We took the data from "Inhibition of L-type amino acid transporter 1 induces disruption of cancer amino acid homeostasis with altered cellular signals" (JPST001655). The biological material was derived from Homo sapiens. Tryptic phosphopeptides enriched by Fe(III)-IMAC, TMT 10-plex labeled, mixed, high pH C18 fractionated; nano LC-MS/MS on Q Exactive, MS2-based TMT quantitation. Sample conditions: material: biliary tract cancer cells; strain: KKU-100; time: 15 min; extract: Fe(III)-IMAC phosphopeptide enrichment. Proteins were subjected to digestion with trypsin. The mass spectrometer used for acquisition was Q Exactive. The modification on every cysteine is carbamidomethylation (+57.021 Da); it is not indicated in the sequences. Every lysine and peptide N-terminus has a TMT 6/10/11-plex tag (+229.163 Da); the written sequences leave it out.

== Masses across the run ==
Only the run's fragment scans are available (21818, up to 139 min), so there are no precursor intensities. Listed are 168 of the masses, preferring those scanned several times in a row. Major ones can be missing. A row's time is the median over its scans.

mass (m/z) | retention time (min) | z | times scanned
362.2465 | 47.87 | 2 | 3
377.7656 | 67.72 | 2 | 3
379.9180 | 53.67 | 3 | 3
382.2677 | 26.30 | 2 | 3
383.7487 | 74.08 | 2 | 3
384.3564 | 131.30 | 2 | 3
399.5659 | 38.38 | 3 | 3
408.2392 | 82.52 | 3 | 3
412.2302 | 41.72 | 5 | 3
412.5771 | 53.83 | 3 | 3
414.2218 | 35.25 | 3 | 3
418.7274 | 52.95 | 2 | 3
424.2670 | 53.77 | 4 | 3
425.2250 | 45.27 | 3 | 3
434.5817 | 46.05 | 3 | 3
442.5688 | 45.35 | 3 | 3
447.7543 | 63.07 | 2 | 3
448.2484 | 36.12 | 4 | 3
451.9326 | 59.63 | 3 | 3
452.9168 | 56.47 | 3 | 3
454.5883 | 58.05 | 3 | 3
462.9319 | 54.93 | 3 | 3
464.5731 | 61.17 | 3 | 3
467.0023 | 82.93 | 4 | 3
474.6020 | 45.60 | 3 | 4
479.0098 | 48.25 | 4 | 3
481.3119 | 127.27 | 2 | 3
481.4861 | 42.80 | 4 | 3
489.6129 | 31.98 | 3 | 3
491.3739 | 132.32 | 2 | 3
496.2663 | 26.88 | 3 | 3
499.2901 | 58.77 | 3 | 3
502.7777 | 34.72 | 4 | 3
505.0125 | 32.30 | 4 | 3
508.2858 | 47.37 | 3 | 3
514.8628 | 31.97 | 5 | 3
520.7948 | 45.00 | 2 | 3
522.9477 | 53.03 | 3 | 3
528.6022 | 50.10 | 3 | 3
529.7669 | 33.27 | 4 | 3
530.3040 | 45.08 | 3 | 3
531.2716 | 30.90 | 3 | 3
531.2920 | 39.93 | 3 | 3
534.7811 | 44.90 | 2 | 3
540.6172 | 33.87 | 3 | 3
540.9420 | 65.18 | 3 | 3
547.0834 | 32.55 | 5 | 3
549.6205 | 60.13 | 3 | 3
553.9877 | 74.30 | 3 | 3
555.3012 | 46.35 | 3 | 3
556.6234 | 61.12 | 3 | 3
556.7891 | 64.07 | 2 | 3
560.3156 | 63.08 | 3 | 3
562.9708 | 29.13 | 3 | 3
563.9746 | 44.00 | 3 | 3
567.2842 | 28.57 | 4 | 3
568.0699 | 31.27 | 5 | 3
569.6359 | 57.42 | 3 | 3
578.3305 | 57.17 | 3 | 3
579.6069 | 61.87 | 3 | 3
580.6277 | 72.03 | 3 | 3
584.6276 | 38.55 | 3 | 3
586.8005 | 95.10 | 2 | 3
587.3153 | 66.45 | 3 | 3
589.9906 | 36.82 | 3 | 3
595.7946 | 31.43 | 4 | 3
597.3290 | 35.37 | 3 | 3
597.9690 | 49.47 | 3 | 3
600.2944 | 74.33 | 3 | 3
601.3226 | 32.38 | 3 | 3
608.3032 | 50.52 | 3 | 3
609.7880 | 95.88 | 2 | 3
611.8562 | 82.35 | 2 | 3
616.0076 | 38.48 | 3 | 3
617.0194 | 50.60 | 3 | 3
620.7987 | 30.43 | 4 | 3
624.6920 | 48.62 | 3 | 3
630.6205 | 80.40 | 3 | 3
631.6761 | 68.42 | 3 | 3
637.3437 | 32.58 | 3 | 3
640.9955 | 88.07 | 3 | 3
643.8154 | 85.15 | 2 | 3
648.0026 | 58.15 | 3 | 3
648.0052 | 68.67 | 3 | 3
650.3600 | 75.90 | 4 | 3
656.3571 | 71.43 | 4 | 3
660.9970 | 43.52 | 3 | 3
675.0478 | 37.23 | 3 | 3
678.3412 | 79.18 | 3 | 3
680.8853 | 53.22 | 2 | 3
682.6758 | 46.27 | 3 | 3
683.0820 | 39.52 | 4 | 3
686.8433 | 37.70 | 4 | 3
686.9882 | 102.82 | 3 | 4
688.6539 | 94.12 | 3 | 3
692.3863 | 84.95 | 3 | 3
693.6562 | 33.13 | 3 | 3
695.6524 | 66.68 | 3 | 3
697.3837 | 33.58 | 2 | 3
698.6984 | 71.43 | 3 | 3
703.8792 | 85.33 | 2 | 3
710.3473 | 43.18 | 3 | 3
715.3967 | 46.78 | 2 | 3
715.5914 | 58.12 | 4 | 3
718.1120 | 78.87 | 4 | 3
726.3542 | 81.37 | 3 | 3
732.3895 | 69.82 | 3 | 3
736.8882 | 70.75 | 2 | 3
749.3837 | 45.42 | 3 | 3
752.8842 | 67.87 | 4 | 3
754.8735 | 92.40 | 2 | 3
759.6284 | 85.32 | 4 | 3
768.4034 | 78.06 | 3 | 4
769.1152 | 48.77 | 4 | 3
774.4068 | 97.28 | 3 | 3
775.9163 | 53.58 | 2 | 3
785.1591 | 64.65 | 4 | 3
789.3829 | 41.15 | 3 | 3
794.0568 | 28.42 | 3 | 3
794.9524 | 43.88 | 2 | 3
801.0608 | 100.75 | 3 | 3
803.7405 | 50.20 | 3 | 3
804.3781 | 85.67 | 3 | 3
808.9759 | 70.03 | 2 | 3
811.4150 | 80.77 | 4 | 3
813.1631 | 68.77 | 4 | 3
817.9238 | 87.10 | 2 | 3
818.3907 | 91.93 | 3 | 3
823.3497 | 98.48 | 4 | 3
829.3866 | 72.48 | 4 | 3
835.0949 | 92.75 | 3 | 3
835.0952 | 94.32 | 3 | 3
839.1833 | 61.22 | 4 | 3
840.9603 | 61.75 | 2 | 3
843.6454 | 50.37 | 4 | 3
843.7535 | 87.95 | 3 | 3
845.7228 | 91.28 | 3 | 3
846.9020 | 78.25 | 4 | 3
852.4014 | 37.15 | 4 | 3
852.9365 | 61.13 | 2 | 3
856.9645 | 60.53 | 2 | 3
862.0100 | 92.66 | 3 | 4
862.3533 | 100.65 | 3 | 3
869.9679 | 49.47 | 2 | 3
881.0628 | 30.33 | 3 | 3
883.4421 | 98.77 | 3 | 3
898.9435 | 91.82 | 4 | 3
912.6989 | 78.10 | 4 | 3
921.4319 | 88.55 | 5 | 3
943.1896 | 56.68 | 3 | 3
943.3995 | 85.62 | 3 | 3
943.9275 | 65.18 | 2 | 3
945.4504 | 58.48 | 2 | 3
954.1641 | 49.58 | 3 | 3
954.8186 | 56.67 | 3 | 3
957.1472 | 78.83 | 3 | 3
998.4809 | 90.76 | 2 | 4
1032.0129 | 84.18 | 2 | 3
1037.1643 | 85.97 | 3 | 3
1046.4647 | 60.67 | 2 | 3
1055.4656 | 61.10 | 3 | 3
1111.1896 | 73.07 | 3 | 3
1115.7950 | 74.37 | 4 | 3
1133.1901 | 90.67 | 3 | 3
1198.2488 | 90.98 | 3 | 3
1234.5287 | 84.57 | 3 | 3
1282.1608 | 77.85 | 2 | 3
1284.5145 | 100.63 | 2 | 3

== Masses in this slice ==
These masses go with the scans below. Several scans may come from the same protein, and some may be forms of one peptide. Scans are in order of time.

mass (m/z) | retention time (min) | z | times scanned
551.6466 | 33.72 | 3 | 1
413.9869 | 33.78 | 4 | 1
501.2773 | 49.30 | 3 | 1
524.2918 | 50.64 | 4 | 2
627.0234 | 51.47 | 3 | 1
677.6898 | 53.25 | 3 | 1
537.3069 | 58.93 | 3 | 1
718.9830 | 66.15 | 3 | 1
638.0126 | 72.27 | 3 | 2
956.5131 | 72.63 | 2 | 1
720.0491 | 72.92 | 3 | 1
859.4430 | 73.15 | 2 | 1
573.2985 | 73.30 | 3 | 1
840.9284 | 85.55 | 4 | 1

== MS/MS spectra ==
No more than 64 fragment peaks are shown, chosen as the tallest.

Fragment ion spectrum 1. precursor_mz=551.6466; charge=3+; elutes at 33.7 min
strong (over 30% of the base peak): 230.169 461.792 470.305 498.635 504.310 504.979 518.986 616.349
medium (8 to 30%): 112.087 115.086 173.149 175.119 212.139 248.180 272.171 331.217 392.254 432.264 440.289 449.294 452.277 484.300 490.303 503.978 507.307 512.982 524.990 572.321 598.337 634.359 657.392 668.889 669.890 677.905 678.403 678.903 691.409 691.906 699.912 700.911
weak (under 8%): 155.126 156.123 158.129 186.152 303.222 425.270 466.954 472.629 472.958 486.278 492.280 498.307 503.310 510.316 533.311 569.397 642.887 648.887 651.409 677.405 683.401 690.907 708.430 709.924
Peak labels:
175.119 y1
272.171 y2
470.305 y6++
331.217 b1
432.264 b2
533.311 b3
461.792 y6-NH3++
616.349 b4-H3PO4
303.222 a1
518.986 precursor-H3PO4+++
112.087 immonium R-NH3
230.169 cleaved tag
Candidate: TTTT[+79.9663]PGRKPR
Reliability: very high, 98%
Next best: none in contention
From: High mobility group protein HMG-I/HMG-Y (HMGA1, P17096)

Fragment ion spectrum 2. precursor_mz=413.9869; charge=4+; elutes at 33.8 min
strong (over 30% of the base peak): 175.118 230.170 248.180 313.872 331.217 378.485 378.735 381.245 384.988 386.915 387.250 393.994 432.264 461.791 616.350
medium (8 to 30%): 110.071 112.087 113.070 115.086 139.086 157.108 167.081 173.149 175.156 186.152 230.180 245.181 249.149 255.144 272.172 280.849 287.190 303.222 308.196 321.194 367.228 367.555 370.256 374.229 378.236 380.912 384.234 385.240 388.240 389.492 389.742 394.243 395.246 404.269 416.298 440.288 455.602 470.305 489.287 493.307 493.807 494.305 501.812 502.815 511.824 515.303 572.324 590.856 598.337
Same neutral mass as scan 1, in a different charge state and at about the same time. The peaks in common include that scan's b1, b2, y1, y2 and y6++.
Peak labels:
175.118 y1
272.172 y2
470.305 y6++
313.872 y6+++
331.217 b1
432.264 b2
157.108 y1-H2O
255.144 y2-NH3
461.791 y6-NH3++
511.824 y7-H3PO4++
515.303 b3-H2O
616.350 b4-H3PO4
303.222 a1
404.269 a2
389.492 precursor-H3PO4++++
112.087 immonium R-NH3
230.170 cleaved tag
389.742 precursor-H3PO4++++ isotope
Candidate: TTTT[+79.9663]PGRKPR
Reliability: high, 90%
Next best: TTT[+79.9663]TPGRKPR [very low, 10%]
From: High mobility group protein HMG-I/HMG-Y (HMGA1, P17096)

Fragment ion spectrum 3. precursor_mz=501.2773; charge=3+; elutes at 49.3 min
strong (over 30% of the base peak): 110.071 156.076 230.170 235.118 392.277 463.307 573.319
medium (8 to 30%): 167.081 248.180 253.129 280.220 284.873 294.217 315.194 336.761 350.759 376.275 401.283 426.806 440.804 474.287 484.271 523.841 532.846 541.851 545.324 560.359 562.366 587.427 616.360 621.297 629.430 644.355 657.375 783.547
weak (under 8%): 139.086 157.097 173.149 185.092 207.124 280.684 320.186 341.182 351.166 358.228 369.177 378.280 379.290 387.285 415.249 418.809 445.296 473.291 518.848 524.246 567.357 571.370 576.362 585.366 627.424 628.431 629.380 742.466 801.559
Peak labels:
156.076 y1
253.129 y2
524.246 y5
621.297 y6
587.427 b1
294.217 b1++
350.759 b2++
235.118 y2-H2O
783.547 b3-H3PO4
392.277 b3-H3PO4++
440.804 b4-H3PO4++
532.846 b6-H3PO4++
573.319 b6-NH3++
576.362 b7-H3PO4++
369.177 int. PPSS
110.071 immonium H
230.170 cleaved tag
Candidate: KIT[+79.9663]PPSSPH
Reliability: very high, 99%
Next best: none in contention
From: Uncharacterized protein KIAA1671 (KIAA1671, Q9BY89)

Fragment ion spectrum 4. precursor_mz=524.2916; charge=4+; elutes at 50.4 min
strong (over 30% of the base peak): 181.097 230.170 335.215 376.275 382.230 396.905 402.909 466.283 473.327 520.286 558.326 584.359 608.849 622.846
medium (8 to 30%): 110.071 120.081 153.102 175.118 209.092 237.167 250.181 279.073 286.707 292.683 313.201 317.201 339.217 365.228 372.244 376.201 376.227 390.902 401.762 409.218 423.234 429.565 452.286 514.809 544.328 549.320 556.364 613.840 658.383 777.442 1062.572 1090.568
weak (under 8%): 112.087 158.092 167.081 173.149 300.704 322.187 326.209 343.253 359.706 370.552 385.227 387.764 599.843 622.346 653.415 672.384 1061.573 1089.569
Peak labels:
376.275 y1
473.327 y2
237.167 y2++
376.201 y4++
317.201 b1
401.762 b3++
466.283 b4++
514.809 b5++
558.326 b6++
622.846 b7++
672.384 b8++
556.364 y3-H3PO4
653.415 y4-H3PO4
549.320 b6-H2O++
613.840 b7-H2O++
584.359 int. KEP
230.170 cleaved tag
Candidate: SQKEPSEVPT[+79.9663]PK
Reliability: very high, 99%
Next best: none in contention
From: High mobility group protein HMG-I/HMG-Y (HMGA1, P17096)

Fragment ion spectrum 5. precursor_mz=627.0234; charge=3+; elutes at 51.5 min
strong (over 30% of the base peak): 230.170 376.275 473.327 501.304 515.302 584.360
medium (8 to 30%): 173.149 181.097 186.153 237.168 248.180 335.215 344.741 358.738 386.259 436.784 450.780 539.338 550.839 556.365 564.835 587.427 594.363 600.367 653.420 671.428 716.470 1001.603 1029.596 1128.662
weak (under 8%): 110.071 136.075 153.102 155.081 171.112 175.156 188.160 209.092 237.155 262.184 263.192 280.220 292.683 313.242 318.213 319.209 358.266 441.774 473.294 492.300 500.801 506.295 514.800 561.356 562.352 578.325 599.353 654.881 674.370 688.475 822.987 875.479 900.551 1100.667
Relative to scan 4, this peptide measures about 215.09 Da lighter. Shared peaks include that scan's y1, y2 and y2++. Shifted by that mass, divided by the ion's charge: scan 4's b4++ to 358.738 (b2++ here), b6++ to 450.780 (b4++ here), b7++ to 515.302 (b5++ here), b8++ to 564.835 (b6++ here).
Peak labels:
376.275 y1
473.327 y2
237.168 y2++
587.427 b1
716.470 b2
358.738 b2++
900.551 b4
450.780 b4++
1029.596 b5
515.302 b5++
1128.662 b6
564.835 b6++
358.266 y1-H2O
556.365 y3-H3PO4
653.420 y4-H3PO4
441.774 b4-H2O++
506.295 b5-H2O++
654.881 b8-H3PO4++
688.475 a2
1001.603 a5
1100.667 a6
594.363 precursor-H3PO4+++
230.170 cleaved tag
Candidate: KEPSEVPT[+79.9663]PK
Reliability: very high, 99%
Next best: none in contention
From: High mobility group protein HMG-I/HMG-Y (HMGA1, P17096)

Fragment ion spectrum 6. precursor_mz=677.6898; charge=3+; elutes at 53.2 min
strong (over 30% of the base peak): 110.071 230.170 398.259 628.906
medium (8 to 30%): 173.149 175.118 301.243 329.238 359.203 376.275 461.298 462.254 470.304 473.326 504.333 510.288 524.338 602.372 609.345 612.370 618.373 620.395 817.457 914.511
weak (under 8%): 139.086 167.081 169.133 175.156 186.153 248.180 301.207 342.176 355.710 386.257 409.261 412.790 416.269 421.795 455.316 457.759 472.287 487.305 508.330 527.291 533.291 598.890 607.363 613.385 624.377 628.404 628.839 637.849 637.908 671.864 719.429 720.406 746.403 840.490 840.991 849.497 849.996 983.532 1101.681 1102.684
Peak labels:
376.275 y1
504.333 y2
720.406 y4
817.457 y5
914.511 y6
457.759 y6++
329.238 b1
487.305 y2-NH3
983.532 y7-H3PO4
719.429 y9-H3PO4++
398.259 b2-H3PO4
510.288 b5-H3PO4++
301.243 a1
230.170 cleaved tag
Candidate: VS[+79.9663]PKS[+79.9663]PPTDQK
Reliability: very high, 99%
Next best: none in contention
From: Uncharacterized protein KIAA1671 (KIAA1671, Q9BY89)

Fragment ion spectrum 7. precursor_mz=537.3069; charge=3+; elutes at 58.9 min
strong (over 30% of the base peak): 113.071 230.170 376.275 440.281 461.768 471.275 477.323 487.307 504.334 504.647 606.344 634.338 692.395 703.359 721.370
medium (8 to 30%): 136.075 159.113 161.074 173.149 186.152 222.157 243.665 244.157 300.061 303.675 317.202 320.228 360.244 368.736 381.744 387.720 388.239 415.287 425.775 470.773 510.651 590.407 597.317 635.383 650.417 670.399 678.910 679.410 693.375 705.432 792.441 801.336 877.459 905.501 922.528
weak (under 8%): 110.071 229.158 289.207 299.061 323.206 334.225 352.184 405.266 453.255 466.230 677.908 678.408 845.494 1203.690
Peak labels:
376.275 y1
477.323 y2
590.407 y3
705.432 y4
229.158 b2++
334.225 b4++
845.494 y6-H3PO4
440.281 b2-NH3
650.417 b4-NH3
368.736 b5-H3PO4++
922.528 b7-H3PO4
461.768 b7-H3PO4++
504.647 precursor-H3PO4+++
230.170 cleaved tag
Candidate: ARPLS[+79.9663]ADLTK
Reliability: low, 50%
Next best: none in contention
From: Uncharacterized protein KIAA1671 (KIAA1671, Q9BY89), if the peptide is right

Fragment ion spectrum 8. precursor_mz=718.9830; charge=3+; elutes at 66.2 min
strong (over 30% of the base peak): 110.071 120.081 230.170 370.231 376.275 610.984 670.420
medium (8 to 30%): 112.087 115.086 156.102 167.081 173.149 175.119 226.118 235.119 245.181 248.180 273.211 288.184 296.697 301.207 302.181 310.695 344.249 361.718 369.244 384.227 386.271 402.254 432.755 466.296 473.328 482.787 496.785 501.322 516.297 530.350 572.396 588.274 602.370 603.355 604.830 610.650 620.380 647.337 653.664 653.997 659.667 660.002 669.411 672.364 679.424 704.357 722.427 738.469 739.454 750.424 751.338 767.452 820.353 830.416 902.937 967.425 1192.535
Peak labels:
386.271 b1
620.380 b3
310.695 b3++
767.452 b4
384.227 b4++
432.755 b5++
496.785 b6++
588.274 y6-H3PO4
751.338 y7-H3PO4
466.296 b2-NH3
602.370 b3-H2O
603.355 b3-NH3
302.181 b3-NH3++
750.424 b4-NH3
604.830 b8-H3PO4++
739.454 a4
110.071 immonium H
112.087 immonium R-NH3
120.081 immonium F
230.170 cleaved tag
Candidate: RPHFPQFS[+79.9663]YS[+79.9663]ASGRE
Reliability: low, 50%
Next best: RPHFPQFS[+79.9663]YSAS[+79.9663]GRE [low, 45%]
From: RAC-gamma serine/threonine-protein kinase (AKT3, Q9Y243)

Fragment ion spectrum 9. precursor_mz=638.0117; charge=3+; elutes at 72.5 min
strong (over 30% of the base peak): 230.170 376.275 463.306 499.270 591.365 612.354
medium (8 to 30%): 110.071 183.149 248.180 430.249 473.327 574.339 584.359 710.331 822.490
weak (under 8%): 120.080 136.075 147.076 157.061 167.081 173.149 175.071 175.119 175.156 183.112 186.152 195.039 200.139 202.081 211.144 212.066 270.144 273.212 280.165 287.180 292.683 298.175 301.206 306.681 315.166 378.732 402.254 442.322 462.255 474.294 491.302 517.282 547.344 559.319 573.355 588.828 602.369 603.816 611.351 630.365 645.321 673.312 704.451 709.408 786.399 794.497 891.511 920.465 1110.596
Peak labels:
376.275 y1
463.306 y2
591.365 y3
704.451 y4
301.206 b1
430.249 b2
710.331 b4
920.465 b6
573.355 y3-H2O
574.339 y3-NH3
287.180 y3-H2O++
499.270 b3-H3PO4
612.354 b4-H3PO4
709.408 b5-H3PO4
822.490 b6-H3PO4
1110.596 b9-H3PO4
273.212 a1
402.254 a2
147.076 int. SS-CO
157.061 int. SS-H2O
175.071 int. SS
183.149 int. LP-CO
202.081 int. SN
211.144 int. LP
280.165 int. PLS-H2O
298.175 int. PLS
315.166 int. SNL
230.170 cleaved tag
Candidate: AES[+79.9663]LPLSSNLQSK
Reliability: very high, 99%
Next best: none in contention
From: Rho guanine nucleotide exchange factor 28 (ARHGEF28, Q8N1W1)

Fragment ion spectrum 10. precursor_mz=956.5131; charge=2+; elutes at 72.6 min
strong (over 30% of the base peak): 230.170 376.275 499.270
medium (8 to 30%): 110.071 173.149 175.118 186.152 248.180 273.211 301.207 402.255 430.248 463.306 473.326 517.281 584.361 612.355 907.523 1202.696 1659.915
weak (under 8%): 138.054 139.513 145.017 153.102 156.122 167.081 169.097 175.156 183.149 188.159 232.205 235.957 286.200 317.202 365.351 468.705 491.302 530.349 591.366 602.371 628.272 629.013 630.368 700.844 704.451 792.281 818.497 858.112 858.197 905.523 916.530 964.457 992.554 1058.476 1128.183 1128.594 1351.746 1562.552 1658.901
The same neutral mass as scan 9, in a different charge state and at about the same time. Shared peaks include that scan's b1, b2, y1, y2, y3 and y4.
Peak labels:
376.275 y1
463.306 y2
591.366 y3
704.451 y4
818.497 y5
905.523 y6
992.554 y7
1202.696 y9
301.207 b1
430.248 b2
499.270 b3-H3PO4
612.355 b4-H3PO4
1351.746 b11-H3PO4
273.211 a1
402.255 a2
907.523 precursor-H3PO4++
230.170 cleaved tag
Candidate: AES[+79.9663]LPLSSNLQSK
Reliability: very high, 99%
Next best: none in contention
From: Rho guanine nucleotide exchange factor 28 (ARHGEF28, Q8N1W1)

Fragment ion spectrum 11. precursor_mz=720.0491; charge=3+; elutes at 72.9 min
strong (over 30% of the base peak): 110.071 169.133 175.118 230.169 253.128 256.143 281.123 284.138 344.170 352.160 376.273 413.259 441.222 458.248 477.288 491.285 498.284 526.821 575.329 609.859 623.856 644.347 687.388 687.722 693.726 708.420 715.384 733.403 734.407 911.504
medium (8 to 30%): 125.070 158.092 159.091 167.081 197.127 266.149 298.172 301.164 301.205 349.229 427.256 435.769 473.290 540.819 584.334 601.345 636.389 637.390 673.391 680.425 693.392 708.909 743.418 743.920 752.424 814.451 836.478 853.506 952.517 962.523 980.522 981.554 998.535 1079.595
Peak labels:
175.118 y1
458.248 y3
644.347 y5
715.384 y6
814.451 y7
911.504 y8
853.506 b5
427.256 b5++
981.554 b6
491.285 b6++
540.819 b7++
158.092 y1-NH3
344.170 y2-NH3
441.222 y3-NH3
980.522 y9-H3PO4
1079.595 y10-H3PO4
498.284 b2-NH3
298.172 b3-NH3++
708.420 b4-NH3
836.478 b5-NH3
575.329 b8-H3PO4++
623.856 b9-H3PO4++
673.391 b10-H3PO4++
708.909 b11-H3PO4++
752.424 b12-H3PO4++
687.388 precursor-H3PO4+++
169.133 int. PV-CO
197.127 int. PV
256.143 int. PW-CO
284.138 int. PW
159.091 immonium W
230.169 cleaved tag
687.722 precursor-H3PO4+++ isotope
Candidate: ERPLQQVS[+79.9663]PVASVPWR
Reliability: very high, 99%
Next best: none in contention
From: Uncharacterized protein KIAA1671 (KIAA1671, Q9BY89)

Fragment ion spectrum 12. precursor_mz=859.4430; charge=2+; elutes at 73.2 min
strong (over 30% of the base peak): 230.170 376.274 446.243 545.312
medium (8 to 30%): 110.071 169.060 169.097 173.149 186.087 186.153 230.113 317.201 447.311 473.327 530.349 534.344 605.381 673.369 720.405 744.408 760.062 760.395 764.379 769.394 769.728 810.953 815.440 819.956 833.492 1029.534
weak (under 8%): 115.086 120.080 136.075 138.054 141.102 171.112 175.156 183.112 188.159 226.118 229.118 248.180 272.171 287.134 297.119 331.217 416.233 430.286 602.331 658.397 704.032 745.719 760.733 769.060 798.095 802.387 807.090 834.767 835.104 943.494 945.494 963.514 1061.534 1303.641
Peak labels:
376.274 y1
530.349 y3
331.217 b1
446.243 b2
545.312 b3
658.397 b4
943.494 b7-H3PO4
120.080 immonium F
230.170 cleaved tag
Candidate: TDVIS[+79.9663]DTFPGK
Reliability: low, 60%
Next best: TDVISDT[+79.9663]FPGK [very low, 35%]
From: Uncharacterized protein KIAA1671 (KIAA1671, Q9BY89)

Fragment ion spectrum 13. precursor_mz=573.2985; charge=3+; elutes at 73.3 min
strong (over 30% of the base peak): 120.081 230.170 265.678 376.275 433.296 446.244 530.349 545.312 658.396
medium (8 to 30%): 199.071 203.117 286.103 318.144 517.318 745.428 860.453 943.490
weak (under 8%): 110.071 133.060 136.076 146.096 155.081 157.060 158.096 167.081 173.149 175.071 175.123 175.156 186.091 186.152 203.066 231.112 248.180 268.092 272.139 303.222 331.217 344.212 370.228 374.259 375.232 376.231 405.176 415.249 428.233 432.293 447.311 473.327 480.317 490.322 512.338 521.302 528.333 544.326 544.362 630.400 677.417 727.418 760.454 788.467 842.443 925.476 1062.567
Peak labels:
376.275 y1
433.296 y2
530.349 y3
265.678 y3++
677.417 y4
331.217 b1
446.244 b2
545.312 b3
658.396 b4
745.428 b5
860.453 b6
512.338 y3-H2O
760.454 y5-H3PO4
428.233 b2-H2O
727.418 b5-H2O
842.443 b6-H2O
943.490 b7-H3PO4
303.222 a1
517.318 a3
630.400 a4
155.081 int. PG
175.071 int. SD-CO
203.066 int. SD
120.081 immonium F
230.170 cleaved tag
Candidate: TDVISDT[+79.9663]FPGK
Reliability: very high, 99%
Next best: none in contention
From: Uncharacterized protein KIAA1671 (KIAA1671, Q9BY89)

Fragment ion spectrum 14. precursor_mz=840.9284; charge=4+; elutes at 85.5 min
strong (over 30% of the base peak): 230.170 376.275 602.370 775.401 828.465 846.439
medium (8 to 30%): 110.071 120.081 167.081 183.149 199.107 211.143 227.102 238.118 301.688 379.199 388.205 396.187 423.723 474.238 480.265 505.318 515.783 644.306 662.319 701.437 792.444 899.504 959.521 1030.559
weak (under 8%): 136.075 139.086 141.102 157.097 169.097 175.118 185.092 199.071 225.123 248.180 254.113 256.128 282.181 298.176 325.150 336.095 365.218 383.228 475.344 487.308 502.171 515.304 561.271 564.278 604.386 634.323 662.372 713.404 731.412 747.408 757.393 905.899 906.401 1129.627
Peak labels:
376.275 y1
505.318 y2
602.370 y3
301.688 y3++
731.412 y4
828.465 y5
899.504 y6
474.238 b2
561.271 b3
662.319 b4
775.401 b5
846.439 b6
959.521 b7
1030.559 b8
1129.627 b9
487.308 y2-H2O
713.404 y4-H2O
644.306 b4-H2O
757.393 b5-H2O
634.323 a4
747.408 a5
141.102 int. PA-CO
157.097 int. VG
167.081 int. SP-H2O
169.097 int. PA
183.149 int. PL-CO
185.092 int. SP
199.107 int. TP
211.143 int. PL
227.102 int. PE
238.118 int. PAS-H2O
256.128 int. PAS
282.181 int. PLA
383.228 int. PLAT
230.170 cleaved tag
Candidate: EDSTLALAVGSES[+79.9663]PLATPASPSAAPEPEK
Reliability: very low, 35%
Next best: EDSTLALAVGSESPLATPAS[+79.9663]PSAAPEPEK [very low, 25%]; EDSTLALAVGSESPLAT[+79.9663]PASPSAAPEPEK [very low, 20%]; EDSTLALAVGS[+79.9663]ESPLATPASPSAAPEPEK [very low, 10%]
From: Uncharacterized protein KIAA1671 (KIAA1671, Q9BY89)

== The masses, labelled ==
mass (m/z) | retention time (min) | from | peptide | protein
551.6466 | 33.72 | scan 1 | TTTT[+79.9663]PGRKPR | HMGA1
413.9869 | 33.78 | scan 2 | TTTT[+79.9663]PGRKPR (site uncertain) | HMGA1
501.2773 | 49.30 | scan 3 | KIT[+79.9663]PPSSPH | KIAA1671
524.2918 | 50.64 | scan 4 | SQKEPSEVPT[+79.9663]PK | HMGA1
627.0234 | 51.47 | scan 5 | KEPSEVPT[+79.9663]PK | HMGA1
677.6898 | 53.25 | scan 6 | VS[+79.9663]PKS[+79.9663]PPTDQK | KIAA1671
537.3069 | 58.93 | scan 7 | ARPLS[+79.9663]ADLTK (uncertain) | KIAA1671, if the peptide is right
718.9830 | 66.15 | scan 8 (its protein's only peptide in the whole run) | RPHFPQFS[+79.9663]YS[+79.9663]ASGRE (site uncertain) | AKT3 (rests on one peptide)
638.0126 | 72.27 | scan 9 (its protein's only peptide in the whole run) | AES[+79.9663]LPLSSNLQSK | ARHGEF28 (rests on one peptide)
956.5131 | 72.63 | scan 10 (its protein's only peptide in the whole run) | AES[+79.9663]LPLSSNLQSK | ARHGEF28 (rests on one peptide)
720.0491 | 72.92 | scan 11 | ERPLQQVS[+79.9663]PVASVPWR | KIAA1671
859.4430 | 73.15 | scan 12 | TDVIS[+79.9663]DTFPGK (site uncertain) | KIAA1671
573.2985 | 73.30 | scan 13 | TDVISDT[+79.9663]FPGK | KIAA1671
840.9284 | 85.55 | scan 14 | EDSTLALAVGSES[+79.9663]PLATPASPSAAPEPEK (site uncertain) | KIAA1671

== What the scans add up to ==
- Scans 1, 2, 4 and 5: 3 peptides of High mobility group protein HMG-I/HMG-Y (HMGA1, P17096). These scans cover residues 44-55 and 75-84 of its 107 residues.
- Scans 3, 6, 11, 12, 13 and 14: 5 peptides of Uncharacterized protein KIAA1671 (KIAA1671, Q9BY89). These scans cover residues 446-474, 1057-1065, 1179-1189, 1362-1372 and 1481-1496 of its 1806 residues. Scan 7 may belong here too.